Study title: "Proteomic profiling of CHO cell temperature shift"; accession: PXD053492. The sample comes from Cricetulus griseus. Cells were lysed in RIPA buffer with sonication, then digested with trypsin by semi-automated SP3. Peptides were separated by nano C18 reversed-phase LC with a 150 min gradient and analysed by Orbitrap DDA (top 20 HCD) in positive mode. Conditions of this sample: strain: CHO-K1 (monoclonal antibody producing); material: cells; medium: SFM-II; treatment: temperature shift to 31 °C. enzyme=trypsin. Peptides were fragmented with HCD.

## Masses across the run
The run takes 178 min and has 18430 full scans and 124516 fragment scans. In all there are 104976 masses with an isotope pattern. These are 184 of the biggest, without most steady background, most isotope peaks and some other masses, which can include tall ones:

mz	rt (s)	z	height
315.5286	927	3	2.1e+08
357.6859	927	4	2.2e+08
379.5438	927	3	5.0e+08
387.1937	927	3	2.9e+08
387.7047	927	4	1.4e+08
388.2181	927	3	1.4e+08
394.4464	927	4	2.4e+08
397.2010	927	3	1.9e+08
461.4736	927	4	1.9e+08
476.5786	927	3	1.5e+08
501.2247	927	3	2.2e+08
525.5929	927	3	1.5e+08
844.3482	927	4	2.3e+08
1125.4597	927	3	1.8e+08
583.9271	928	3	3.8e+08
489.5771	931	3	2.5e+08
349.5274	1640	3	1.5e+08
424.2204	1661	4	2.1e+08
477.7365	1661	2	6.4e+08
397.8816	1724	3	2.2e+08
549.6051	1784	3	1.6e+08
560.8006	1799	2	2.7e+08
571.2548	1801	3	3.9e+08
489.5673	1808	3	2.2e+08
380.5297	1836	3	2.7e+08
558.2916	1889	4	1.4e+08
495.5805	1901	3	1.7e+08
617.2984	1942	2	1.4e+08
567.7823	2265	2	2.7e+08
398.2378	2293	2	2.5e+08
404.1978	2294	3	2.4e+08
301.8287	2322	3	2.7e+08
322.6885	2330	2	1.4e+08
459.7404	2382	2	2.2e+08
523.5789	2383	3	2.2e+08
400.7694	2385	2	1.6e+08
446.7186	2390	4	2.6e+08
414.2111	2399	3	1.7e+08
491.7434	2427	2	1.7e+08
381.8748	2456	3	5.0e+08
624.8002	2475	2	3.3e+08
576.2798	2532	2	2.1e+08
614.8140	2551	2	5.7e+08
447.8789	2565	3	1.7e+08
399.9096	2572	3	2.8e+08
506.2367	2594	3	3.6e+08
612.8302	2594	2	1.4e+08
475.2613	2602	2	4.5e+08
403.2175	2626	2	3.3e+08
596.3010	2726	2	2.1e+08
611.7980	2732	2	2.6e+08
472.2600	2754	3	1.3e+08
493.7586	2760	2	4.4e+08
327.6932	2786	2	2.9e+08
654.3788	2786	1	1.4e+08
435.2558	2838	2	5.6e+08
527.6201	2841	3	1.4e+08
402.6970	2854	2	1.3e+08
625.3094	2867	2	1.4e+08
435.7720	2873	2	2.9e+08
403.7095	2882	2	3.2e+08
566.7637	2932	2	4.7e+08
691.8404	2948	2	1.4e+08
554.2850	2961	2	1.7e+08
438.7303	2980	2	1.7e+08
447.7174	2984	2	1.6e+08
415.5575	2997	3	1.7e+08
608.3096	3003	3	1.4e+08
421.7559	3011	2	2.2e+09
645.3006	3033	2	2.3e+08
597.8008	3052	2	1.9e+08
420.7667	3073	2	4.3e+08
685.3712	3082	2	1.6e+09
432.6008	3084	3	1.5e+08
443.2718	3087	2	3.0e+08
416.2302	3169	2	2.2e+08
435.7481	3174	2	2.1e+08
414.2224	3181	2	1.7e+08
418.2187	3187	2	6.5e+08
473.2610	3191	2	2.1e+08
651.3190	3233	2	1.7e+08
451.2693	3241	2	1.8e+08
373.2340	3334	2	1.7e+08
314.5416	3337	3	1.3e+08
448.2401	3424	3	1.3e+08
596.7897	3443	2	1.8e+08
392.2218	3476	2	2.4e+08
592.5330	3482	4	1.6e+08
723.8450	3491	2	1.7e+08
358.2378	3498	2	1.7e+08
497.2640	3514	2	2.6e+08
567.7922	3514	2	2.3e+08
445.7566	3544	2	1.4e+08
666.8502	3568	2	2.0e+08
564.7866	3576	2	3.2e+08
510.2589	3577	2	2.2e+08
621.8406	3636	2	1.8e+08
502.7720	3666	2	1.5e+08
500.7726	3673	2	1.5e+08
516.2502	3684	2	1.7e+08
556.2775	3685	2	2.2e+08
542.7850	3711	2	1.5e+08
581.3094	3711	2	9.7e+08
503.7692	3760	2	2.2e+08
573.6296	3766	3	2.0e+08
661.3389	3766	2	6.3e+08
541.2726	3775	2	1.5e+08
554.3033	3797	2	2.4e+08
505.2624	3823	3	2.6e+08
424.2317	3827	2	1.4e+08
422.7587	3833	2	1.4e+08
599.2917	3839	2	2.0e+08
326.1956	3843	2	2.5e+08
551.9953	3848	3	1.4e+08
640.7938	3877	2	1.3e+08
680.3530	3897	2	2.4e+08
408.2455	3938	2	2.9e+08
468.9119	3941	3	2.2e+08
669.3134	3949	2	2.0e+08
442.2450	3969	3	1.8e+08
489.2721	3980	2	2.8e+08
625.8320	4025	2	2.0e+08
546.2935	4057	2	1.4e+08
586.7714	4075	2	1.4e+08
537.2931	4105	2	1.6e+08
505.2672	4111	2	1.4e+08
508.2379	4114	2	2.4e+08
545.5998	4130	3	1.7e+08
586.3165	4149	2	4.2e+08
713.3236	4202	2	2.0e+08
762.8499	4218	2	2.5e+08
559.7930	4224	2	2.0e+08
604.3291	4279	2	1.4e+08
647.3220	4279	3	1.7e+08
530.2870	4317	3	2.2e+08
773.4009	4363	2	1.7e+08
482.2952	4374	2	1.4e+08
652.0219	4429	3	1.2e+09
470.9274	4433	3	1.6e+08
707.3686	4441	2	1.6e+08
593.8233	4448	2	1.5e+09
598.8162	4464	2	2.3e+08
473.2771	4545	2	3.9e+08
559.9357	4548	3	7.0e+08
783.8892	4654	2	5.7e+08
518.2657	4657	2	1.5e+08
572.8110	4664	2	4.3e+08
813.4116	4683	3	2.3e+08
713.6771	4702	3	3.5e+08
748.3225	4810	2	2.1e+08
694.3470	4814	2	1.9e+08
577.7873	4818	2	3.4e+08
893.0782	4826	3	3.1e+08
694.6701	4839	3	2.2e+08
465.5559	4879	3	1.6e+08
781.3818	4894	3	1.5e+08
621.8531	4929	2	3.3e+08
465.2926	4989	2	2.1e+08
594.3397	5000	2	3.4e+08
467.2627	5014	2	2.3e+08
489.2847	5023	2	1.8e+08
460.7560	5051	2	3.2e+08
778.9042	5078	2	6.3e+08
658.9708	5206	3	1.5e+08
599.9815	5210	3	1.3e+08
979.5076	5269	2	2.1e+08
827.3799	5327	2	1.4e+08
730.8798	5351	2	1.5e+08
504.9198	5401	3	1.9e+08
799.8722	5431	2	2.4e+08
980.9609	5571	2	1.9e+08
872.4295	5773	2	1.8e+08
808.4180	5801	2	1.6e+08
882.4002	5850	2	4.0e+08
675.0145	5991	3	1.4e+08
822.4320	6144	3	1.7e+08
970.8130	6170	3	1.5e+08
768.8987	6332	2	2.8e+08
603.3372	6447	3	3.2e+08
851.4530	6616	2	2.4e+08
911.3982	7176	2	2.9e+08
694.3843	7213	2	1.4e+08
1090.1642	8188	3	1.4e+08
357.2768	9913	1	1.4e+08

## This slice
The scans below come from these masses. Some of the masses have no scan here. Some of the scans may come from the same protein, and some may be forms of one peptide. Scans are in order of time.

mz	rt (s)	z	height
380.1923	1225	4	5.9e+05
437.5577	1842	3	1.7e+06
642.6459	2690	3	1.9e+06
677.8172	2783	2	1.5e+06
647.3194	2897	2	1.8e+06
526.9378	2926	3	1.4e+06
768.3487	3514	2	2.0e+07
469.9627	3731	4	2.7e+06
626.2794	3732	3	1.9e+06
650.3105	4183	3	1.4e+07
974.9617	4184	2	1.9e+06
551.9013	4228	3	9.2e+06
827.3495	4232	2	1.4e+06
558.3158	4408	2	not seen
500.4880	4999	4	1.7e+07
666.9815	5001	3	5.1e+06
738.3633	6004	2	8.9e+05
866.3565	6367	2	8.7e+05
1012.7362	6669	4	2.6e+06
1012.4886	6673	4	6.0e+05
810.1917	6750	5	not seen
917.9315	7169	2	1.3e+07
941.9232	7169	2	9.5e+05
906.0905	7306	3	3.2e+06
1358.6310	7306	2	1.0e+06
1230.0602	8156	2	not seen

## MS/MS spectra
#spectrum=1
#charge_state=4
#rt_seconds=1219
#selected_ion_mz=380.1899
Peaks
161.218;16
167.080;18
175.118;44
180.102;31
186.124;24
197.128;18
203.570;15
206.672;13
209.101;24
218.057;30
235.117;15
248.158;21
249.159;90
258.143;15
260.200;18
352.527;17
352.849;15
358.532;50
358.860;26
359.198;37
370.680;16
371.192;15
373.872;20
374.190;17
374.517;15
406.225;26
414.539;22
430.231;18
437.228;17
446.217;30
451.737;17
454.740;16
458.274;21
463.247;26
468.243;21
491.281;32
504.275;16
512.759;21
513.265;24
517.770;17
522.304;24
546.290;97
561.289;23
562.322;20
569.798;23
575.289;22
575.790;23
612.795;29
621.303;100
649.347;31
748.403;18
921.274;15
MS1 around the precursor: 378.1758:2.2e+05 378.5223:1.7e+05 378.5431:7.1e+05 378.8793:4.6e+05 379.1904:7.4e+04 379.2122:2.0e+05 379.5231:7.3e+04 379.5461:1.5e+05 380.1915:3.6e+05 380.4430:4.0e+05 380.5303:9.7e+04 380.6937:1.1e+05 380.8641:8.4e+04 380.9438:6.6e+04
Likeliest peptide: unknown

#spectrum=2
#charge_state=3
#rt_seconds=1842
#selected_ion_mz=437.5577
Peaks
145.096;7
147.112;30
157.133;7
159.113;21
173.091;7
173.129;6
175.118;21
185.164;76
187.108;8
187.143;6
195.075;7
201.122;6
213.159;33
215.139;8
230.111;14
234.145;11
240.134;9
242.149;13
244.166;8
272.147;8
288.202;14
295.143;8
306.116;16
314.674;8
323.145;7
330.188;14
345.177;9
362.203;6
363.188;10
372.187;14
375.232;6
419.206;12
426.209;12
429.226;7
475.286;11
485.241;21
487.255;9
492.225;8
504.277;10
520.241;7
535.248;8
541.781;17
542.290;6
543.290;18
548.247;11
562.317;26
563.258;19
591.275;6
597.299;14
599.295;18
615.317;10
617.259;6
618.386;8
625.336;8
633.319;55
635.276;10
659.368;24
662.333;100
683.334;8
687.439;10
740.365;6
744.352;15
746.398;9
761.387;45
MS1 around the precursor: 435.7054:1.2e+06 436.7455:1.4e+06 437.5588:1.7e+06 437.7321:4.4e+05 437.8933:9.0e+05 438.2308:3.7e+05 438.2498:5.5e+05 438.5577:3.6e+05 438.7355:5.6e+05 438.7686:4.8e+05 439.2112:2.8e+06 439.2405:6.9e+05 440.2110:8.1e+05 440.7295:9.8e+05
Likeliest peptide: QGHLESPSLQSK
Est. probability: 99%
Competing matches: none
From: Serine/arginine repetitive matrix protein 2 (I79_022432, G3IFB0)
Fragment matches: 147.112 is y1, 173.091 is y3-NH3 2+, 234.145 is y2, 306.116 is b3-NH3, 323.145 is b3, 330.188 is y6 2+, 345.177 is y3-NH3, 362.203 is y3, 419.206 is b4-NH3, 475.286 is y4, 548.247 is b5-NH3, 562.317 is y5, 635.276 is b6-NH3, 659.368 is y6, 746.398 is y7

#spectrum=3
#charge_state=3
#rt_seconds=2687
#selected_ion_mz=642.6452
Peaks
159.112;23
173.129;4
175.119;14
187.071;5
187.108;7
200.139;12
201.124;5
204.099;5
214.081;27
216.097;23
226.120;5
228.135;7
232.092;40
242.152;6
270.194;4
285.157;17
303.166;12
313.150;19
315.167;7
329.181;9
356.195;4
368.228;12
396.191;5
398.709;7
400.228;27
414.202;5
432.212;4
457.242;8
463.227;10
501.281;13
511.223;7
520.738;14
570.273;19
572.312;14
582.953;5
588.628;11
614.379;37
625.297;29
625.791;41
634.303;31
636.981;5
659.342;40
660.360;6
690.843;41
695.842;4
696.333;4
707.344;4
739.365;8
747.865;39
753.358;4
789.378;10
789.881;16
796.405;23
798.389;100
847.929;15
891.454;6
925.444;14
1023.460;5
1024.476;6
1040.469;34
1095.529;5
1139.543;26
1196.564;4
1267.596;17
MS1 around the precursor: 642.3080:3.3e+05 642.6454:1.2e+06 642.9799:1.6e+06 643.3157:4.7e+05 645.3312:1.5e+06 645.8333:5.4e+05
Likeliest peptide: SGSVTNIQVDEHSATPQR
Est. probability: 99%
Competing matches: none
From: Serine/arginine repetitive matrix protein 2 (I79_022432, G3IFB0)
Fragment matches: 159.112 is internal SV-CO, 173.129 is internal VT-CO, 175.119 is y1, 187.108 is internal SV, 200.139 is internal NI-CO, 201.124 is internal VT, 204.099 is a3, 214.081 is b3-H2O, 216.097 is internal TN, 226.120 is internal PQ, 228.135 is internal NI, 232.092 is b3, 313.150 is b4-H2O, 315.167 is internal VTN, 329.181 is internal TNI, 356.195 is internal NIQ, 398.709 is y7 2+, 400.228 is y3, 414.202 is b5-H2O, 432.212 is b5, 457.242 is internal TNIQ, 463.227 is y8 2+, 501.281 is y4, 520.738 is y9 2+, 570.273 is y10 2+, 572.312 is y5, 625.297 is b12-H2O 2+, 625.791 is b12-NH3 2+, 634.303 is b12 2+, 636.981 is parent-NH3 3+, 659.342 is b7, 690.843 is y12 2+, 739.365 is y13-NH3 2+, 747.865 is y13 2+, 789.378 is y14-H2O 2+, 789.881 is y14-NH3 2+, 796.405 is y7, 798.389 is y14 2+, 847.929 is y15 2+, 891.454 is y16 2+, 925.444 is y8, 1023.460 is y9-NH3, 1040.469 is y9, 1139.543 is y10, 1267.596 is b12

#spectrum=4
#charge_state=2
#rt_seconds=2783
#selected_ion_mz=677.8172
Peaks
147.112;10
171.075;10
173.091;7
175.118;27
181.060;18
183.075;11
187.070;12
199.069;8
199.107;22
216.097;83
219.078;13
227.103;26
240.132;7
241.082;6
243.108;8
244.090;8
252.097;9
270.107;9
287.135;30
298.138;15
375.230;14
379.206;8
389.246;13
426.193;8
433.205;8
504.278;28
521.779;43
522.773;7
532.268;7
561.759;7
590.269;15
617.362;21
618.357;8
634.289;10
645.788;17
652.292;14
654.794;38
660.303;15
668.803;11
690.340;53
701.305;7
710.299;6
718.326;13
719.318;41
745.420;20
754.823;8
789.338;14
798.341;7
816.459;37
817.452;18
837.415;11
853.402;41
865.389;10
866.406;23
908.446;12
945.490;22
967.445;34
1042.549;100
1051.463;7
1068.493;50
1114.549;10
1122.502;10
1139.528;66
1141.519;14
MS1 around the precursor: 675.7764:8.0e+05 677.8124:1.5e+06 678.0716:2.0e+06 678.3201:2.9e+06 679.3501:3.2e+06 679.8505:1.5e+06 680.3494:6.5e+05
Likeliest peptide: SQATNYGEDLTR
Est. probability: 99%
Competing matches: none
From: Reticulocalbin-3 (A0A8C2LGE9)
Fragment matches: 175.118 is y1, 199.069 is b2-NH3, 216.097 is b2, 270.107 is b3-NH3, 287.135 is b3, 389.246 is y3, 504.278 is y4, 561.759 is y10-NH3 2+, 668.803 is parent-H2O 2+, 690.340 is y6, 853.402 is y7, 967.445 is y8, 1051.463 is y9-NH3, 1068.493 is y9, 1122.502 is y10-NH3, 1139.528 is y10

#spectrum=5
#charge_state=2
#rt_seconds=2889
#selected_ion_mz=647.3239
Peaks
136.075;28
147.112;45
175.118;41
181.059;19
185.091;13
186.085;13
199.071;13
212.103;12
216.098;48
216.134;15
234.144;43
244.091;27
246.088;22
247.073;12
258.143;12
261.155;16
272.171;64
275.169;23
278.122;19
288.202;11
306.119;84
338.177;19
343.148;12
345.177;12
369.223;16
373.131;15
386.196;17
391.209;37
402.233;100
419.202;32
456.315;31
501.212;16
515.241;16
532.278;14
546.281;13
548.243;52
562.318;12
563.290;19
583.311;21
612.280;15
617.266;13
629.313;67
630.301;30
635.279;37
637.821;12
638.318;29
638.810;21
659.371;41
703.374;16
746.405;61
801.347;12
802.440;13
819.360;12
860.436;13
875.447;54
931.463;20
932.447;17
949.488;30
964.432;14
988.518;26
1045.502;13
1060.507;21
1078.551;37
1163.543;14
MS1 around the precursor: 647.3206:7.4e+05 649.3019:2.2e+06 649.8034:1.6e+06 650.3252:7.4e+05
Against scan 2, the neutral mass is about 17.02 Da lighter. Recurring here: that scan's y1, y2, y5, y6 and y7. Shifted by that mass: scan 2's b3 to 306.119.
Likeliest peptide: [-17.0265]-QGHLESPSLQSK
Est. probability: 99%
Competing matches: none
From: Serine/arginine repetitive matrix protein 2 (I79_022432, G3IFB0)
Fragment matches: 147.112 is y1, 185.091 is internal SP, 216.098 is internal QS, 216.134 is y2-H2O, 234.144 is y2, 278.122 is a3, 306.119 is b3, 345.177 is y3-NH3, 391.209 is a4, 419.202 is b4, 548.243 is b5, 562.318 is y5, 563.290 is y10 2+, 617.266 is b6-H2O, 635.279 is b6, 638.318 is parent-H2O 2+, 638.810 is parent-NH3 2+, 659.371 is y6, 746.405 is y7, 801.347 is b8-H2O, 819.360 is b8, 875.447 is y8, 932.447 is b9, 988.518 is y9, 1060.507 is b10

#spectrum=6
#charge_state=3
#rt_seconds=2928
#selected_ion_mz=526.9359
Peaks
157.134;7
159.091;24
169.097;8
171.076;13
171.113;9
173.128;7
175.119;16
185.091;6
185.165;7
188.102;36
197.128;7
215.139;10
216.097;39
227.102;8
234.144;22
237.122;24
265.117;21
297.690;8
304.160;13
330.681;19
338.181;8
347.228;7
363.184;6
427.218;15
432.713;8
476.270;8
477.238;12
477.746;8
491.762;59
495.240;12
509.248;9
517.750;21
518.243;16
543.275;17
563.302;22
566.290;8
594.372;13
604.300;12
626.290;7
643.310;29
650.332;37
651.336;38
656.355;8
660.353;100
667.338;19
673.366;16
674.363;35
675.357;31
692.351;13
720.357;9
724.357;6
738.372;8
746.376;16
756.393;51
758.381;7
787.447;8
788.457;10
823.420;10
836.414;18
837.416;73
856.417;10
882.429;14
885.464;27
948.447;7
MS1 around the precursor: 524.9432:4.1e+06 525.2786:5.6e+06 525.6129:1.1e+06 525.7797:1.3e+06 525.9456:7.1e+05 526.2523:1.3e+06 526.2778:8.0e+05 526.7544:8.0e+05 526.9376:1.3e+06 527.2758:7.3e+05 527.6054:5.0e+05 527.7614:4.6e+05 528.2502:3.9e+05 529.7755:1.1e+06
Likeliest peptide: TKPDSNLYPSIESK
Est. probability: 99%
Competing matches: none
From: Serine/arginine repetitive matrix protein 2 (I79_022432, G3IFB0)
Fragment matches: 234.144 is y2, 330.681 is y6 2+, 363.184 is y3, 427.218 is internal PSIE, 476.270 is y4, 563.302 is y5, 660.353 is y6, 738.372 is b7-H2O, 756.393 is b7, 823.420 is y7

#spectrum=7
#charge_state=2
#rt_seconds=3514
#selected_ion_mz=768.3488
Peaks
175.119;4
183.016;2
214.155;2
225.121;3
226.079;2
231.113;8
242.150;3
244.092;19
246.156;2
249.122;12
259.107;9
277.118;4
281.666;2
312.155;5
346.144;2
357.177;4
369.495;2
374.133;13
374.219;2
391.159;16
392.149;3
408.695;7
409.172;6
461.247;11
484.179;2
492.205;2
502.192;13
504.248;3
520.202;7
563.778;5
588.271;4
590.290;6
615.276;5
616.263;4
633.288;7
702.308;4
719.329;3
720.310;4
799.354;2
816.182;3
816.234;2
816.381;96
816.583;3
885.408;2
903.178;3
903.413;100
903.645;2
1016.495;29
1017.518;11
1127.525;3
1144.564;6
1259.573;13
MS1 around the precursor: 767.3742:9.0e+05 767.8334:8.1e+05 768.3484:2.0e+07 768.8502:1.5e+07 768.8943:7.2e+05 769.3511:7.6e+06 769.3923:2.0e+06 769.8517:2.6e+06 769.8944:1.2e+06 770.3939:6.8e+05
Likeliest peptide: EFDQLSPEESQAR
Est. probability: 99%
Competing matches: none
From: Reticulocalbin-3 (A0A8C2LGE9)
Fragment matches: 175.119 is y1, 214.155 is internal QL-CO, 242.150 is internal QL, 244.092 is internal DQ, 246.156 is y2, 249.122 is a2, 259.107 is b2-H2O, 277.118 is b2, 357.177 is internal DQL, 374.133 is b3-H2O, 374.219 is y3, 391.159 is internal FDQ, 392.149 is b3, 408.695 is y7 2+, 461.247 is y4, 492.205 is a4, 502.192 is b4-H2O, 504.248 is internal FDQL, 520.202 is b4, 563.778 is y10-H2O 2+, 590.290 is y5, 615.276 is b5-H2O, 616.263 is b5-NH3, 633.288 is b5, 702.308 is b6-H2O, 719.329 is y6, 720.310 is b6, 799.354 is b7-H2O, 816.381 is y7, 885.408 is y8-H2O, 903.413 is y8, 1016.495 is y9, 1127.525 is y10-NH3, 1144.564 is y10, 1259.573 is y11

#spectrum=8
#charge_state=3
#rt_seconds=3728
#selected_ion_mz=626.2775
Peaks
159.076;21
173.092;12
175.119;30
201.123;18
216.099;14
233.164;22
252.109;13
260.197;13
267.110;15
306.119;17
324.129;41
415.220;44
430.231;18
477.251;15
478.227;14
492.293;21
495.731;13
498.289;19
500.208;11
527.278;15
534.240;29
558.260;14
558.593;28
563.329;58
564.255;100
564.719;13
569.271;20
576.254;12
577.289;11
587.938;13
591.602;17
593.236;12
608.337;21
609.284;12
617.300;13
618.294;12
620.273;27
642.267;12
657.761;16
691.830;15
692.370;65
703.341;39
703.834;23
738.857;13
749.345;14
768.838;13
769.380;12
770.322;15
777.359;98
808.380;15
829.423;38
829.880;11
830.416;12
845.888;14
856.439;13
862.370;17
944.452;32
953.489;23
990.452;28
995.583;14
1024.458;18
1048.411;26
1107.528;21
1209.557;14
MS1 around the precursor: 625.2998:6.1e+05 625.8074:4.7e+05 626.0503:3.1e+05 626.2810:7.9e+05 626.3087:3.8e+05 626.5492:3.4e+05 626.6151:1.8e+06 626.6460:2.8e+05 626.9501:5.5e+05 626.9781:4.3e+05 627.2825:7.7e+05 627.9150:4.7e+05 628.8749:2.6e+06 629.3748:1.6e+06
Likeliest peptide: DAHGNFQYDHEAFLGR
Est. probability: 99%
Competing matches: none
From: Reticulocalbin-3 (A0A8C2LGE9)
Fragment matches: 159.076 is a2, 175.119 is y1, 267.110 is internal HE, 306.119 is b3-H2O, 324.129 is b3, 415.220 is y7 2+, 492.293 is y4, 563.329 is y5, 587.938 is y15 3+, 593.236 is b10 2+, 609.284 is y10-H2O 2+, 618.294 is y10 2+, 620.273 is parent-H2O 3+, 642.267 is b6, 657.761 is b11 2+, 691.830 is y11 2+, 692.370 is y6, 768.838 is y13-NH3 2+, 770.322 is b7, 777.359 is y13 2+, 829.423 is y7, 845.888 is y14 2+, 944.452 is y8, 1048.411 is b9, 1107.528 is y9

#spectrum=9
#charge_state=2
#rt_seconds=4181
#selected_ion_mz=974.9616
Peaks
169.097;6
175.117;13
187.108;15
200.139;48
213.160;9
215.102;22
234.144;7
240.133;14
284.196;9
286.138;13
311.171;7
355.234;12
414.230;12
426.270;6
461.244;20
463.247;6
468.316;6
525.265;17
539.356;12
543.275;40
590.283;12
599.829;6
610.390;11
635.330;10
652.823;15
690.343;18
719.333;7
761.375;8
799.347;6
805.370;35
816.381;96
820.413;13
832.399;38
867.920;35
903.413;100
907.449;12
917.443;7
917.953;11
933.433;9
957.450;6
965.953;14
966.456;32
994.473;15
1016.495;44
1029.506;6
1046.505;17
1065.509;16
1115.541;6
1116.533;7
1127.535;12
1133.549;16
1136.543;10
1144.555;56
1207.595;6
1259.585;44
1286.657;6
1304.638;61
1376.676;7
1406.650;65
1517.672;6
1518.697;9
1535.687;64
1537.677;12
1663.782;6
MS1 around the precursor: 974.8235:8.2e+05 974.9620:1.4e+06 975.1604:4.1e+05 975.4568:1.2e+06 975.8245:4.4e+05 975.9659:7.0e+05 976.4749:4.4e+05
Compared with scan 7, this peptide measures about 413.23 Da heavier. Recurring here: that scan's y4, y5, y6, y7, y8, y9, y10 and y11. Shifted by that mass: scan 7's b2 to 690.343 (b6 here), b3 to 805.370 (b7 here), b4 to 933.433 (b8 here), b5 to 1046.505 (b9 here), b6 to 1133.549 (b10 here).
Likeliest peptide: DVAKEFDQLSPEESQAR
Est. probability: 99%
Competing matches: none
From: Reticulocalbin-3 (A0A8C2LGE9)
Fragment matches: 175.117 is y1, 187.108 is a2, 200.139 is internal AK, 215.102 is b2, 286.138 is b3, 414.230 is b4, 461.244 is y4, 525.265 is b5-H2O, 543.275 is b5, 590.283 is y5, 690.343 is b6, 719.333 is y6, 799.347 is y7-NH3, 805.370 is b7, 816.381 is y7, 832.399 is y14 2+, 867.920 is y15 2+, 903.413 is y8, 917.443 is y16 2+, 917.953 is y16 2+ isotope, 933.433 is b8, 965.953 is parent-H2O 2+, 966.456 is parent-NH3 2+, 1016.495 is y9, 1046.505 is b9, 1115.541 is b10-H2O, 1116.533 is b10-NH3, 1127.535 is y10-NH3, 1133.549 is b10, 1144.555 is y10, 1259.585 is y11, 1406.650 is y12, 1517.672 is y13-H2O, 1535.687 is y13, 1663.782 is y14

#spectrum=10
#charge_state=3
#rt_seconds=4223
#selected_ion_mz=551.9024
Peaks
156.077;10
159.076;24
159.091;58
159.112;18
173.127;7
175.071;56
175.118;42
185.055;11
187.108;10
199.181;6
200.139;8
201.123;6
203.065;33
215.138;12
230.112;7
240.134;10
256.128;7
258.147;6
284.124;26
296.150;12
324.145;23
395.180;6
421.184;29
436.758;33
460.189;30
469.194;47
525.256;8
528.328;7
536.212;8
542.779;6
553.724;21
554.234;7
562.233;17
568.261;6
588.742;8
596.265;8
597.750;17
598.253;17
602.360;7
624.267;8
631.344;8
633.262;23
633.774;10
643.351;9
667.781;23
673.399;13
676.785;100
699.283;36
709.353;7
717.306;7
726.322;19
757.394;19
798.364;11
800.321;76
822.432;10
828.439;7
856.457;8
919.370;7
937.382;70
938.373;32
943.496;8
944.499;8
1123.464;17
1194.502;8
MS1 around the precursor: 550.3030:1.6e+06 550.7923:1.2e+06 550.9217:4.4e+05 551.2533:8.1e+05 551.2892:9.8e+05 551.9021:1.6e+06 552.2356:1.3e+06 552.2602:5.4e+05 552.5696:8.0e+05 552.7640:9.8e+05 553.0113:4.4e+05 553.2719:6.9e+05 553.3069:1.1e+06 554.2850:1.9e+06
Likeliest peptide: DSVSAAWHTYDMDR
Est. probability: 99%
Competing matches: none
From: Reticulocalbin-3 (A0A8C2LGE9)
Fragment matches: 159.076 is internal SA, 159.091 is immonium W, 159.112 is internal SV-CO, 175.071 is a2, 175.118 is y1, 185.055 is b2-H2O, 187.108 is internal SV, 203.065 is b2, 230.112 is internal SAA, 284.124 is b3-H2O, 296.150 is internal WH-CO, 324.145 is internal WH, 395.180 is internal AWH, 421.184 is y3, 460.189 is y7-H2O 2+, 469.194 is y7 2+, 536.212 is y4, 553.724 is y8-NH3 2+, 562.233 is y8 2+, 588.742 is y9-H2O 2+, 597.750 is y9 2+, 598.253 is y9 2+ isotope, 624.267 is y10-H2O 2+, 633.262 is y10 2+, 667.781 is y11-H2O 2+, 676.785 is y11 2+, 699.283 is y5, 726.322 is y12 2+, 800.321 is y6, 919.370 is y7-H2O, 937.382 is y7, 1123.464 is y8, 1194.502 is y9

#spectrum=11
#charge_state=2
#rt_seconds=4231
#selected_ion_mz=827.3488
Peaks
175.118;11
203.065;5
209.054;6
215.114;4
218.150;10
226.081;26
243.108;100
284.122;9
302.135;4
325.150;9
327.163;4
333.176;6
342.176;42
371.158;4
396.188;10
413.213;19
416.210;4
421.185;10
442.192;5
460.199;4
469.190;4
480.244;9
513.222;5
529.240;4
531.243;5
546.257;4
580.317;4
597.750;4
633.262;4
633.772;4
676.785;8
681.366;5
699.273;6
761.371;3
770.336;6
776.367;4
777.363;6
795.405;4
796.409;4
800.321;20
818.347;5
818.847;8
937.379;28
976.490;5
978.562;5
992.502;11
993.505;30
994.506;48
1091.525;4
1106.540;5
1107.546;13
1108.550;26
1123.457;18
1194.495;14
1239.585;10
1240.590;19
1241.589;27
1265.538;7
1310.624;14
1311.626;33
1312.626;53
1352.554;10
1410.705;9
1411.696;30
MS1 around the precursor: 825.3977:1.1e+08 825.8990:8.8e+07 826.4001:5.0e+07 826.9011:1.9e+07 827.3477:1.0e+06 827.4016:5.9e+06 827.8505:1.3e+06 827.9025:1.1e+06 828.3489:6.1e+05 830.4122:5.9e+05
Same neutral mass as scan 10, in a different charge state and at about the same time. Recurring here: scan 10's y5, y6, y7, y7 2+, y8, y9, y9 2+ and y11 2+.
Likeliest peptide: DSVSAAWHTYDMDR
Est. probability: 99%
Competing matches: none
From: Reticulocalbin-3 (A0A8C2LGE9)
Fragment matches: 175.118 is y1, 203.065 is b2, 284.122 is b3-H2O, 302.135 is b3, 371.158 is b4-H2O, 421.185 is y3, 442.192 is b5-H2O, 460.199 is b5, 469.190 is y7 2+, 531.243 is b6, 597.750 is y9 2+, 676.785 is y11 2+, 699.273 is y5, 800.321 is y6, 818.347 is parent-H2O 2+, 818.847 is parent-H2O 2+ isotope, 937.379 is y7, 1123.457 is y8, 1194.495 is y9, 1265.538 is y10, 1352.554 is y11

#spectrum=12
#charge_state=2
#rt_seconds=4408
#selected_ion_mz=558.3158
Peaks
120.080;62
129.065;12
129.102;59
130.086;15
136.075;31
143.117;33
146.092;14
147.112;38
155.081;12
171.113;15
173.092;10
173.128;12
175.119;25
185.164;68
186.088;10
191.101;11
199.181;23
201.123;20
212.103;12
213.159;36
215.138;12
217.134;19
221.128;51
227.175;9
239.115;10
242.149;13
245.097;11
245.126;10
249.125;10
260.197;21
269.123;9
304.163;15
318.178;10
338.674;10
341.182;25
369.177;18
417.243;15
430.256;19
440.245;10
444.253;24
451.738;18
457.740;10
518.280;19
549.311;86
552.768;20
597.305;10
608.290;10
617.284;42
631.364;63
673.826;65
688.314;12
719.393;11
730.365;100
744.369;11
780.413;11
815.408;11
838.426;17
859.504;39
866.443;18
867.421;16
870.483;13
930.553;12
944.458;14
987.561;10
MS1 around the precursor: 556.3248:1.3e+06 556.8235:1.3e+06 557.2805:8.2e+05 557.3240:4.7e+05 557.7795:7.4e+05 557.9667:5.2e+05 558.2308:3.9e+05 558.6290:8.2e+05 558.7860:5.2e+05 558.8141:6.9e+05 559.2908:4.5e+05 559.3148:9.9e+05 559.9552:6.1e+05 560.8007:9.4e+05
Likeliest peptide: QGSLVLEELK
Est. probability: 99%
Competing matches: none
From: Nicotinate-nucleotide pyrophosphorylase [carboxylating] (H671_3g9029, A0A061IGR9)
Fragment matches: 129.102 is y1-H2O, 130.086 is y1-NH3, 147.112 is y1, 186.088 is b2, 245.126 is a3, 260.197 is y2, 369.177 is b4-NH3, 518.280 is y4, 549.311 is parent-H2O 2+, 631.364 is y5, 838.426 is b8-H2O, 930.553 is y8, 987.561 is y9

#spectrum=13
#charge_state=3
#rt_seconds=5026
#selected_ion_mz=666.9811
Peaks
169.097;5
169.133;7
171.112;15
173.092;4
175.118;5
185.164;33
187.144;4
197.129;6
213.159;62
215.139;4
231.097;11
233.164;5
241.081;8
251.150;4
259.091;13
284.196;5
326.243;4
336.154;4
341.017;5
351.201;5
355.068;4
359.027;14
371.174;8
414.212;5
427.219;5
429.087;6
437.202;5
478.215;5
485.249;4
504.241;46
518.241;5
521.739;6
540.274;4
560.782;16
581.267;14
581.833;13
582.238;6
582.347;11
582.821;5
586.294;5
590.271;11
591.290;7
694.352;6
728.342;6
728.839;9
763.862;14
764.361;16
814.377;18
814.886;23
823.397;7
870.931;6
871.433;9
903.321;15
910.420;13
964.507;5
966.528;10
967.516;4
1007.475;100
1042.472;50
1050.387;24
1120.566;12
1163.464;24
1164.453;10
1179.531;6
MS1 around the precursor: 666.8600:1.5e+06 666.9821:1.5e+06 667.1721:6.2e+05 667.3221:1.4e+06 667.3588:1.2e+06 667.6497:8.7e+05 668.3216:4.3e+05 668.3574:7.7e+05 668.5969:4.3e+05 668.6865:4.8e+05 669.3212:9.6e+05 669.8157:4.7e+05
Likeliest peptide: EELTAYLHPEEFPHMR
Est. probability: 99%
Competing matches: none
From: Reticulocalbin-3 (A0A8C2LGE9)
Fragment matches: 175.118 is y1, 231.097 is a2, 241.081 is b2-H2O, 259.091 is b2, 336.154 is internal TAY, 414.212 is internal YLH, 485.249 is internal AYLH, 521.739 is y8 2+, 540.274 is y4, 581.267 is y9-H2O 2+, 590.271 is y9 2+, 728.342 is y11 2+, 728.839 is y11 2+ isotope, 763.862 is y12 2+, 764.361 is y12 2+ isotope, 814.377 is y13 2+, 814.886 is y13 2+ isotope, 870.931 is y14 2+, 871.433 is y14 2+ isotope, 1042.472 is y8, 1179.531 is y9

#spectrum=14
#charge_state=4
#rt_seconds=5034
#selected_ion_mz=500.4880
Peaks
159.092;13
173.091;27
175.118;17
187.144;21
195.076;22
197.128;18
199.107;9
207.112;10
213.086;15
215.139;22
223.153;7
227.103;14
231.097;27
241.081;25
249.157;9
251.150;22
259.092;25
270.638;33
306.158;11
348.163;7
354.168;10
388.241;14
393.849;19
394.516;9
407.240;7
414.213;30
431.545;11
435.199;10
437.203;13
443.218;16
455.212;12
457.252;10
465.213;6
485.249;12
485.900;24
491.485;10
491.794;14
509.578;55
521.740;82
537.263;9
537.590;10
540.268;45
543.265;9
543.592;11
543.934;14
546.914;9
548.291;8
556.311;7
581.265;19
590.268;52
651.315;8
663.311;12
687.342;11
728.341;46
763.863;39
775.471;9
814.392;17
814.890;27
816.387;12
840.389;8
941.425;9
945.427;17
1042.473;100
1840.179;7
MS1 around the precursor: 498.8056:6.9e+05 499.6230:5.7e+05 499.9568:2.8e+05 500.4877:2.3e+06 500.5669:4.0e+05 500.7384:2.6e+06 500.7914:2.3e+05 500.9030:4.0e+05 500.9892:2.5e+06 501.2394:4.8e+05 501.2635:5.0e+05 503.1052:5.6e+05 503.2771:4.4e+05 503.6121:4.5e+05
Same neutral mass as scan 13, at another charge and at about the same time. The peaks in common include that scan's y1, y4, y8, y8 2+, y9 2+, y11 2+, y12 2+ and y13 2+.
Likeliest peptide: EELTAYLHPEEFPHMR
Est. probability: 99%
Competing matches: none
From: Reticulocalbin-3 (A0A8C2LGE9)
Fragment matches: 173.091 is internal TA, 175.118 is y1, 187.144 is internal LT-CO, 197.128 is internal LT-H2O, 199.107 is internal PE-CO, 215.139 is internal LT, 223.153 is internal LH-CO, 227.103 is internal PE, 231.097 is a2, 241.081 is b2-H2O, 251.150 is internal LH, 259.092 is b2, 270.638 is y4 2+, 306.158 is y2, 348.163 is y8 3+, 354.168 is b3-H2O, 393.849 is y9 3+, 414.213 is internal YLH, 431.545 is y10 3+, 443.218 is y3, 455.212 is b4-H2O, 485.249 is internal AYLH, 485.900 is y11 3+, 509.578 is y12 3+, 521.740 is y8 2+, 540.268 is y4, 543.265 is y13 3+, 581.265 is y9-H2O 2+, 590.268 is y9 2+, 687.342 is y5, 728.341 is y11 2+, 763.863 is y12 2+, 814.392 is y13 2+, 814.890 is y13 2+ isotope, 816.387 is y6, 945.427 is y7, 1042.473 is y8

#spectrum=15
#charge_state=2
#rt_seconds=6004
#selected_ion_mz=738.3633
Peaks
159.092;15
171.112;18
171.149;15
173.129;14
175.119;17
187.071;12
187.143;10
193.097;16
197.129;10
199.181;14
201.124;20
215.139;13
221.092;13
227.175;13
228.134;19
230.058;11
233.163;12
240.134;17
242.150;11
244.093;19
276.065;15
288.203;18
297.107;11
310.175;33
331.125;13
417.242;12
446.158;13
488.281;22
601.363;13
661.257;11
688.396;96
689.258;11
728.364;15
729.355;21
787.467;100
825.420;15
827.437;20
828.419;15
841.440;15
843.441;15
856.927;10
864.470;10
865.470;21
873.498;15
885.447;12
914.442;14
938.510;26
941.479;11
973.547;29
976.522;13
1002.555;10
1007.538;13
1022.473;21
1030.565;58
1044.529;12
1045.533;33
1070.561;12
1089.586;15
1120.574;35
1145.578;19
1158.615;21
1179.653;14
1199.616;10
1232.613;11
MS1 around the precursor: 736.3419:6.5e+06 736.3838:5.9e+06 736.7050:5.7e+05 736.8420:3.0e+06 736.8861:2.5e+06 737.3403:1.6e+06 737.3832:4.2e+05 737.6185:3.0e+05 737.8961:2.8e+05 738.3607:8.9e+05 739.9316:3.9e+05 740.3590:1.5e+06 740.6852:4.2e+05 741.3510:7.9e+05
Likeliest peptide: AGDSDGWVSLAELR
Est. probability: 90%
Competing matches: none
From: Reticulocalbin-3 (A0A8C2LGE9)
Fragment matches: 159.092 is immonium W, 175.119 is y1, 244.093 is b3, 288.203 is y2, 331.125 is b4, 417.242 is y3, 446.158 is b5, 488.281 is y4, 601.363 is y5, 661.257 is a7, 688.396 is y6, 689.258 is b7, 729.355 is parent-H2O 2+, 787.467 is y7, 973.547 is y8, 1030.565 is y9, 1145.578 is y10, 1232.613 is y11

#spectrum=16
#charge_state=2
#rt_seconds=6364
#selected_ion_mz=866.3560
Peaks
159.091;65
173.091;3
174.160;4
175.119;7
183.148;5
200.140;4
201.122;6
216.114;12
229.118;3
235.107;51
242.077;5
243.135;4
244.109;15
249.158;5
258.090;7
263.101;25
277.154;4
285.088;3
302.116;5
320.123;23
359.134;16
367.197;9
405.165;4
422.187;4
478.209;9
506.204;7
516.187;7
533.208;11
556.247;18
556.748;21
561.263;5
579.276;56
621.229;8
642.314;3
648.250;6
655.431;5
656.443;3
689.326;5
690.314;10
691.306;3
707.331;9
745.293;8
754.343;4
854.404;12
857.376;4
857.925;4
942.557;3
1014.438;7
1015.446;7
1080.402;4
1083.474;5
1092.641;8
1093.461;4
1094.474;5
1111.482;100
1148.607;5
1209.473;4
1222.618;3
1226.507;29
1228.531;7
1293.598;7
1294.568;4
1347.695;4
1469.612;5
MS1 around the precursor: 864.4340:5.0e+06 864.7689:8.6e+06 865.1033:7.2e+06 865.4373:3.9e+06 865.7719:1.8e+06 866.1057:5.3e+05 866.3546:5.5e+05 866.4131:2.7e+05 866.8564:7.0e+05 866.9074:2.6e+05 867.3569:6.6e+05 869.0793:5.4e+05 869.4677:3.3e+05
Likeliest peptide: DFGWDPC[+57.0215]FQPDGYK
Est. probability: 99%
Competing matches: none
From: Inosine triphosphate pyrophosphatase (Itpa, A0A9J7G5M3)
Fragment matches: 159.091 is immonium W, 216.114 is internal GW-CO, 235.107 is a2, 244.109 is internal GW, 258.090 is internal PC[+57.0215], 263.101 is b2, 302.116 is b3-H2O, 320.123 is b3, 359.134 is internal GWD, 367.197 is y3, 478.209 is a4, 506.204 is b4, 556.247 is y9 2+, 556.748 is y9 2+ isotope, 561.263 is y5-H2O, 579.276 is y5, 621.229 is b5, 689.326 is y6-H2O, 690.314 is y6-NH3, 707.331 is y6, 745.293 is internal PC[+57.0215]FQPD, 854.404 is y7, 1014.438 is y8, 1015.446 is y8 isotope, 1111.482 is y9, 1209.473 is y10-NH3, 1226.507 is y10, 1469.612 is y12

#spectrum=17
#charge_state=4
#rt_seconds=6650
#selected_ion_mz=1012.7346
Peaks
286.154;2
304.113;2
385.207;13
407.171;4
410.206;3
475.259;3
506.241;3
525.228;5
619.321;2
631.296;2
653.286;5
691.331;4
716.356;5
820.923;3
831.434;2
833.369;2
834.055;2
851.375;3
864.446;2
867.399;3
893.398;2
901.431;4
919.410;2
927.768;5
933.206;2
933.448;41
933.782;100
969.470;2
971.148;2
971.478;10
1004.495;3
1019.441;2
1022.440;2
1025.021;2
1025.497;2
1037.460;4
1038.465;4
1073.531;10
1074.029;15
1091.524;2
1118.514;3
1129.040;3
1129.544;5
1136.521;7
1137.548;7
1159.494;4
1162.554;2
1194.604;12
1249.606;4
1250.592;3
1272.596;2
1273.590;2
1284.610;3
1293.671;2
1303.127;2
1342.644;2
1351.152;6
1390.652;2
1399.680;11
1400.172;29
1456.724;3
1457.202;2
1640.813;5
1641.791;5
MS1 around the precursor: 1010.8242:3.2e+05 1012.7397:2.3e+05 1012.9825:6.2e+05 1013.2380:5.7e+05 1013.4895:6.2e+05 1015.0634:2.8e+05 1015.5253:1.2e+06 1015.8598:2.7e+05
Likeliest peptide: LDSSEVGYWVLPPSQDQPLVEANHLLHESDTDKDGR picked at isotope +1
Est. probability: 50%
Competing matches: LDSSEVGYWVLPPSQDQPLVEAN[+0.9840]HLLHESDTDKDGR (prob. 35%); none of these (prob. 15%)
From: Reticulocalbin-3 (A0A8C2LGE9)
Fragment matches (top candidate): 304.113 is internal SSE, 407.171 is internal GYW, 410.206 is internal PPSQ, 475.259 is y4, 506.241 is internal VGYW, 525.228 is internal PPSQD, 631.296 is b6, 653.286 is internal PPSQDQ, 691.331 is y6, 833.369 is b8-H2O, 851.375 is b8, 893.398 is y8, 933.448 is y25 3+, 933.782 is y25 3+ isotope, 971.148 is y26 3+, 971.478 is y26 3+ isotope, 1019.441 is b9-H2O, 1022.440 is y9, 1025.021 is y18 2+, 1037.460 is b9, 1038.465 is b9 isotope, 1073.531 is y19 2+, 1074.029 is y19 2+ isotope, 1118.514 is b10-H2O, 1129.040 is y20-NH3 2+, 1129.544 is y20-NH3 2+ isotope, 1136.521 is b10, 1137.548 is y20 2+, 1159.494 is y10, 1249.606 is b11, 1250.592 is y22-NH3 2+, 1272.596 is y11, 1273.590 is y34 3+, 1342.644 is y24-NH3 2+, 1351.152 is y24 2+, 1390.652 is y25-H2O 2+, 1399.680 is y25 2+, 1400.172 is y25 2+ isotope, 1640.813 is b15-H2O, 1641.791 is b15-NH3

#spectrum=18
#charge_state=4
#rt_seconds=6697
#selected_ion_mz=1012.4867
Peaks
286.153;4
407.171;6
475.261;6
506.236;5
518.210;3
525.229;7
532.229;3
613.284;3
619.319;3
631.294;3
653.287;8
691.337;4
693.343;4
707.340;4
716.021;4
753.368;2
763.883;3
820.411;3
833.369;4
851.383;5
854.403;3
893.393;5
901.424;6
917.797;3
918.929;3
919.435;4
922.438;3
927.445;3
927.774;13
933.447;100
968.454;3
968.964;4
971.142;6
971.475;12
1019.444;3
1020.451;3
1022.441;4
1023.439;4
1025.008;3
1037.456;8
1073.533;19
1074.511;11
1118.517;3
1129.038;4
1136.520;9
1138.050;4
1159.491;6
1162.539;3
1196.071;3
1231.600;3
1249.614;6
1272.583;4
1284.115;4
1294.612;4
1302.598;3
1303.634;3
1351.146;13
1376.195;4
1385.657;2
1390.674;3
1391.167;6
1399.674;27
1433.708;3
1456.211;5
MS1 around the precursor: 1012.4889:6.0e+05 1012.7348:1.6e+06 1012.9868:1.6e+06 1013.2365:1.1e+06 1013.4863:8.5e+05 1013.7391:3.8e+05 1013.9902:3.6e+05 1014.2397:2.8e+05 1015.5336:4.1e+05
Likeliest peptide: LDSSEVGYWVLPPSQDQPLVEANHLLHESDTDKDGR
Est. probability: 99%
Competing matches: none
From: Reticulocalbin-3 (A0A8C2LGE9)
Fragment matches: 286.153 is internal WV, 407.171 is internal GYW, 475.261 is y4, 506.236 is internal VGYW, 525.229 is internal PPSQD, 532.229 is b5, 613.284 is b6-H2O, 631.294 is b6, 653.287 is internal PPSQDQ, 691.337 is y6, 693.343 is y12 2+, 716.021 is y19 3+, 833.369 is b8-H2O, 851.383 is b8, 854.403 is y15 2+, 893.393 is y8, 918.929 is y16 2+, 919.435 is y16 2+ isotope, 933.447 is y25 3+, 968.454 is y17 2+, 968.964 is y17 2+ isotope, 971.142 is y26 3+, 971.475 is y26 3+ isotope, 1019.444 is b9-H2O, 1020.451 is b9-H2O isotope, 1022.441 is y9, 1023.439 is y9 isotope, 1025.008 is y18 2+, 1037.456 is b9, 1073.533 is y19 2+, 1118.517 is b10-H2O, 1129.038 is y20-NH3 2+, 1136.520 is b10, 1159.491 is y10, 1231.600 is b11-H2O, 1249.614 is b11, 1272.583 is y11, 1302.598 is y23 2+, 1351.146 is y24 2+, 1385.657 is y12, 1390.674 is y25-H2O 2+, 1391.167 is y25-NH3 2+, 1399.674 is y25 2+, 1456.211 is y26 2+

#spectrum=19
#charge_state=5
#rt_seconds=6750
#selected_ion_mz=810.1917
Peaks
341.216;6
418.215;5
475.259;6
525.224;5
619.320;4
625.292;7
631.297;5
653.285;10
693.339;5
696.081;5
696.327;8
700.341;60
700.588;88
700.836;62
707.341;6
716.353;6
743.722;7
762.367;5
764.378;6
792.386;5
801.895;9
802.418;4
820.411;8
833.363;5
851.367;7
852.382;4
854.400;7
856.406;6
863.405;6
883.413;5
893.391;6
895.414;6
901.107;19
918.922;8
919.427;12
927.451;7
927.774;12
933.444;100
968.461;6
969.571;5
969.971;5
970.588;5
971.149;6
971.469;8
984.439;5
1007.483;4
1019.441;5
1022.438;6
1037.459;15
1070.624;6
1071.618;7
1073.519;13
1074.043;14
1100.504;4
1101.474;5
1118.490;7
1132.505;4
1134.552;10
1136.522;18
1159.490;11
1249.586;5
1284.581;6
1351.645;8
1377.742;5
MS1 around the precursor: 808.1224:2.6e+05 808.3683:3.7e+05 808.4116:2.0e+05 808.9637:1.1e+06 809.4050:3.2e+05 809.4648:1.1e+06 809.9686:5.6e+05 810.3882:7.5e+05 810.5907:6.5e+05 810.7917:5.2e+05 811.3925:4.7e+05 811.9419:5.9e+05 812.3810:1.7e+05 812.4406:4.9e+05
Same neutral mass as scan 18, at another charge. Shared peaks include that scan's y10, y12 2+, y15 2+, y16 2+, y17 2+, y19 2+, y25 3+ and y26 3+.
Likeliest peptide: LDSSEVGYWVLPPSQDQPLVEANHLLHESDTDKDGR
Est. probability: 90%
Competing matches: none
From: Reticulocalbin-3 (A0A8C2LGE9)
Fragment matches: 475.259 is y4, 525.224 is internal PPSQD, 631.297 is b6, 653.285 is internal PPSQDQ, 693.339 is y12 2+, 833.363 is b8-H2O, 851.367 is b8, 854.400 is y15 2+, 893.391 is y8, 901.107 is y24 3+, 918.922 is y16 2+, 919.427 is y16 2+ isotope, 933.444 is y25 3+, 968.461 is y17 2+, 971.149 is y26 3+, 1019.441 is b9-H2O, 1022.438 is y9, 1037.459 is b9, 1073.519 is y19 2+, 1118.490 is b10-H2O, 1136.522 is b10, 1159.490 is y10, 1249.586 is b11

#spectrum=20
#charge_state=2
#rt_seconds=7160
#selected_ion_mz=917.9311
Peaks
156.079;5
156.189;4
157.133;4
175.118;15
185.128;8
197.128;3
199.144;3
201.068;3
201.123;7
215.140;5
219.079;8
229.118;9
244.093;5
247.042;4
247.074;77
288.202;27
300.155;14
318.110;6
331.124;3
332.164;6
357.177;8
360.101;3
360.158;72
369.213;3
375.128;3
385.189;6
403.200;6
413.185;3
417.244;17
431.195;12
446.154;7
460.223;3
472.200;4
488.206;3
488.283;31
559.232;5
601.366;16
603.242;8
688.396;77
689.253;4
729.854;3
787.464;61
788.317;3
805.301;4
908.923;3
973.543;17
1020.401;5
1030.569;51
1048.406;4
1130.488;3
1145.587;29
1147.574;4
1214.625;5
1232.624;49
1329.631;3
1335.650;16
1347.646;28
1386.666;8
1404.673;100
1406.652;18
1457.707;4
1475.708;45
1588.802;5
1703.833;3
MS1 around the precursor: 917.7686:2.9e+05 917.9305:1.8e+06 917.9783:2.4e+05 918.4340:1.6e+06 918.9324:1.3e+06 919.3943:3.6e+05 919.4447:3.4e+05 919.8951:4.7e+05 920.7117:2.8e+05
Relative to scan 15, this peptide measures about 359.14 Da heavier. Recurring here: that scan's y4, y5, y6, y7, y8, y9, y10 and y11. Moved by the same mass: scan 15's b3 to 603.242 (b6 here), b5 to 805.301 (b8 here), b7 to 1048.406 (b10 here).
Likeliest peptide: MDLAGDSDGWVSLAELR
Est. probability: 99%
Competing matches: none
From: Reticulocalbin-3 (A0A8C2LGE9)
Fragment matches: 157.133 is internal LA-CO, 175.118 is y1, 185.128 is internal LA, 201.123 is internal SL, 219.079 is a2, 229.118 is internal DL, 244.093 is internal AGD, 247.074 is b2, 288.202 is y2, 300.155 is internal DLA, 331.124 is internal AGDS, 332.164 is a3, 357.177 is internal DLAG, 360.158 is b3, 403.200 is a4, 413.185 is b4-H2O, 417.244 is y3, 431.195 is b4, 488.283 is y4, 601.366 is y5, 603.242 is b6, 688.396 is y6, 787.464 is y7, 805.301 is b8, 908.923 is parent-H2O 2+, 973.543 is y8, 1020.401 is a10, 1030.569 is y9, 1048.406 is b10, 1145.587 is y10, 1232.624 is y11, 1329.631 is y12-H2O, 1347.646 is y12, 1386.666 is y13-H2O, 1404.673 is y13, 1457.707 is y14-H2O, 1475.708 is y14, 1588.802 is y15, 1703.833 is y16

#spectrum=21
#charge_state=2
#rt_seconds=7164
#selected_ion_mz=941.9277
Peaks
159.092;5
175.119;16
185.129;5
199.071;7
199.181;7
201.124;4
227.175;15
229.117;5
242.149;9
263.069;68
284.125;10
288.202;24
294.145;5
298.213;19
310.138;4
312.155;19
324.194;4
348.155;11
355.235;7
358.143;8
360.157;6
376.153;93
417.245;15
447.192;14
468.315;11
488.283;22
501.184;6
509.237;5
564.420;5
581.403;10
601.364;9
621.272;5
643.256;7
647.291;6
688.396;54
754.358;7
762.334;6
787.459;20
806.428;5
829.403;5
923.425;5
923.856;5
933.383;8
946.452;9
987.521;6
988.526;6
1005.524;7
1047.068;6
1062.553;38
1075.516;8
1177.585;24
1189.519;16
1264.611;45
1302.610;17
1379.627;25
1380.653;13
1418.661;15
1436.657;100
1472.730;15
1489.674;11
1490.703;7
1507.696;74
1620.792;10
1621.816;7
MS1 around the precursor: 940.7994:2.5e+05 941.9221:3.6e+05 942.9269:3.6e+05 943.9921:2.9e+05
Relative to scan 20, this peptide measures about 47.99 Da heavier. The peaks in common include scan 20's y1, y2, y3, y4, y5, y6 and y7.
Likeliest peptide: M[+15.9949]DLAGDSDGW[+31.9898]VSLAELR
Est. probability: 90%
Competing matches: none
From: Reticulocalbin-3 (A0A8C2LGE9)
Fragment matches: 159.092 is immonium W, 175.119 is y1, 185.129 is internal LA, 199.071 is b2-CH4SO, 201.124 is internal SL, 229.117 is internal DL, 242.149 is internal LAG, 263.069 is b2, 288.202 is y2, 312.155 is b3-CH4SO, 348.155 is a3, 358.143 is b3-H2O, 376.153 is b3, 417.245 is y3, 447.192 is b4, 488.283 is y4, 601.364 is y5, 688.396 is y6, 754.358 is y14 2+, 787.459 is y7, 987.521 is y8-H2O, 988.526 is y8-H2O isotope, 1005.524 is y8, 1062.553 is y9, 1177.585 is y10, 1264.611 is y11, 1379.627 is y12, 1418.661 is y13-H2O, 1436.657 is y13, 1489.674 is y14-H2O, 1507.696 is y14, 1620.792 is y15

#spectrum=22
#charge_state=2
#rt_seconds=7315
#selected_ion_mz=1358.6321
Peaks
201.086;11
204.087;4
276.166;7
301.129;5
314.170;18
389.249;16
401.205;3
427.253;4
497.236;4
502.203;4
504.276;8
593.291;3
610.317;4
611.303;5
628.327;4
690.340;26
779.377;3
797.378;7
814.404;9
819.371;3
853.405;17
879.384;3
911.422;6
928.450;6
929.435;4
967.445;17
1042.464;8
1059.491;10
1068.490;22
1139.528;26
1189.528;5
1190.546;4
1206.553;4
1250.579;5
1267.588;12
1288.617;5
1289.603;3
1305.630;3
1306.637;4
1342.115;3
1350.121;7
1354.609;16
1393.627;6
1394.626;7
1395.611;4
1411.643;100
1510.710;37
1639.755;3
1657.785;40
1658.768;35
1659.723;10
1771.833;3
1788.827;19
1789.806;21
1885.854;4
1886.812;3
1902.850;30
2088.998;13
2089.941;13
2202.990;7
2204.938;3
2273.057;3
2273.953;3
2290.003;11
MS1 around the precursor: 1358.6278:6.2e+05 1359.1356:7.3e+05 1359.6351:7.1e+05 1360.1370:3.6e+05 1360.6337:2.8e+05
Relative to scan 4, the neutral mass is about 1361.63 Da heavier. The peaks in common include scan 4's y3, y4, y6, y7, y8, y9 and y10.
Likeliest peptide: AEILSNWNMFVGSQATNYGEDLTR
Est. probability: 99%
Competing matches: none
From: Reticulocalbin-3 (A0A8C2LGE9)
Fragment matches: 201.086 is b2, 276.166 is y2, 301.129 is internal NW, 314.170 is b3, 389.249 is y3, 427.253 is b4, 502.203 is internal SNWN, 504.276 is y4, 610.317 is b6-H2O, 611.303 is b6-NH3, 628.327 is b6, 690.340 is y6, 797.378 is b7-NH3, 814.404 is b7, 853.405 is y7, 911.422 is b8-NH3, 928.450 is b8, 967.445 is y8, 1042.464 is b9-NH3, 1059.491 is b9, 1068.490 is y9, 1139.528 is y10, 1189.528 is b10-NH3, 1206.553 is b10, 1267.588 is y11, 1305.630 is b11, 1306.637 is b11 isotope, 1350.121 is parent-NH3 2+, 1354.609 is y12, 1393.627 is y13-H2O, 1394.626 is y13-NH3, 1411.643 is y13, 1510.710 is y14, 1639.755 is y15-H2O, 1657.785 is y15, 1788.827 is y16, 1885.854 is y17-NH3, 1902.850 is y17, 2202.990 is y19, 2290.003 is y20

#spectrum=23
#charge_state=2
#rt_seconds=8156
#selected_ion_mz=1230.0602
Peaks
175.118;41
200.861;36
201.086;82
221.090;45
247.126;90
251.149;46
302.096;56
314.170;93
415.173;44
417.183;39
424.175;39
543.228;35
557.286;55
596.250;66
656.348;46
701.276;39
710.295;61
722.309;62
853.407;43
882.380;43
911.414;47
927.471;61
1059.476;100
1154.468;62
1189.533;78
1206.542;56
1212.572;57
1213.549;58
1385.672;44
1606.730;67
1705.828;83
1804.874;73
Compared with scan 22, this peptide measures about 257.14 Da lighter. Recurring here: that scan's b2, b3, b9 and b10. Shifted by that mass: scan 22's y4 to 247.126 (y2 here), y7 to 596.250 (y5 here), y8 to 710.295 (y6 here), y10 to 882.380 (y8 here).
Likeliest peptide: AEILSNWNMFVGSQATNYGEDL
Est. probability: 90%
Competing matches: none
From: Reticulocalbin-3 (A0A8C2LGE9)
Fragment matches: 201.086 is b2, 247.126 is y2, 302.096 is internal GED, 314.170 is b3, 415.173 is y4-H2O, 596.250 is y5, 710.295 is y6, 882.380 is y8, 911.414 is b8-NH3, 1059.476 is b9, 1154.468 is y11, 1189.533 is b10-NH3, 1206.542 is b10

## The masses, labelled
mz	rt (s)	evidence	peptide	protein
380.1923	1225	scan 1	unassigned	-
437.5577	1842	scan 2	QGHLESPSLQSK	Serine/arginine repetitive matrix protein 2 (G3IFB0)
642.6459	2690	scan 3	SGSVTNIQVDEHSATPQR	Serine/arginine repetitive matrix protein 2 (G3IFB0)
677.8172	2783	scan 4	SQATNYGEDLTR	Reticulocalbin-3 (A0A8C2LGE9)
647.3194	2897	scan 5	[-17.0265]-QGHLESPSLQSK	Serine/arginine repetitive matrix protein 2 (G3IFB0)
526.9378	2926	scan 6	TKPDSNLYPSIESK	Serine/arginine repetitive matrix protein 2 (G3IFB0)
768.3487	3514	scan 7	EFDQLSPEESQAR	Reticulocalbin-3 (A0A8C2LGE9)
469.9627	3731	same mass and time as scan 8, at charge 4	DAHGNFQYDHEAFLGR	Reticulocalbin-3 (A0A8C2LGE9)
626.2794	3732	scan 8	DAHGNFQYDHEAFLGR	Reticulocalbin-3 (A0A8C2LGE9)
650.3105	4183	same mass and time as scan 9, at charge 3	DVAKEFDQLSPEESQAR	Reticulocalbin-3 (A0A8C2LGE9)
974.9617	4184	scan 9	DVAKEFDQLSPEESQAR	Reticulocalbin-3 (A0A8C2LGE9)
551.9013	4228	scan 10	DSVSAAWHTYDMDR	Reticulocalbin-3 (A0A8C2LGE9)
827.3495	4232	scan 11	DSVSAAWHTYDMDR	Reticulocalbin-3 (A0A8C2LGE9)
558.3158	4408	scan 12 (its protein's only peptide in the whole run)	QGSLVLEELK	Nicotinate-nucleotide pyrophosphorylase [carboxylating] (A0A061IGR9) (rests on one peptide)
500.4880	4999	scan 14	EELTAYLHPEEFPHMR	Reticulocalbin-3 (A0A8C2LGE9)
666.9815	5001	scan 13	EELTAYLHPEEFPHMR	Reticulocalbin-3 (A0A8C2LGE9)
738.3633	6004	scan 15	AGDSDGWVSLAELR	Reticulocalbin-3 (A0A8C2LGE9)
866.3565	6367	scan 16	DFGWDPC[+57.0215]FQPDGYK	Itpa
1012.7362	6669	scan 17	LDSSEVGYWVLPPSQDQPLVEANHLLHESDTDKDGR picked at isotope +1 (modification uncertain)	Reticulocalbin-3 (A0A8C2LGE9)
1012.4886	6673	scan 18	LDSSEVGYWVLPPSQDQPLVEANHLLHESDTDKDGR	Reticulocalbin-3 (A0A8C2LGE9)
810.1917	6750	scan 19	LDSSEVGYWVLPPSQDQPLVEANHLLHESDTDKDGR	Reticulocalbin-3 (A0A8C2LGE9)
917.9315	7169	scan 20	MDLAGDSDGWVSLAELR	Reticulocalbin-3 (A0A8C2LGE9)
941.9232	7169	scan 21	M[+15.9949]DLAGDSDGW[+31.9898]VSLAELR	Reticulocalbin-3 (A0A8C2LGE9)
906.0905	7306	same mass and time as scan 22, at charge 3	AEILSNWNMFVGSQATNYGEDLTR	Reticulocalbin-3 (A0A8C2LGE9)
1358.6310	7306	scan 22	AEILSNWNMFVGSQATNYGEDLTR	Reticulocalbin-3 (A0A8C2LGE9)
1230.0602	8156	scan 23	AEILSNWNMFVGSQATNYGEDL	Reticulocalbin-3 (A0A8C2LGE9)

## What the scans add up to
- Scans 2, 3, 5 and 6: 3 peptides of Serine/arginine repetitive matrix protein 2 (I79_022432, G3IFB0). These scans cover residues 862-879, 1083-1094 and 1143-1156 of its 2791 residues.
- Scans 4, 7, 8, 9, 10, 11, 13, 14, 15, 17, 18, 19, 20, 21, 22 and 23: 11 peptides of Reticulocalbin-3 (A0A8C2LGE9). These scans cover residues 47-79, 87-103, 116-129, 186-201, 261-296 and 300-323 of its 328 residues.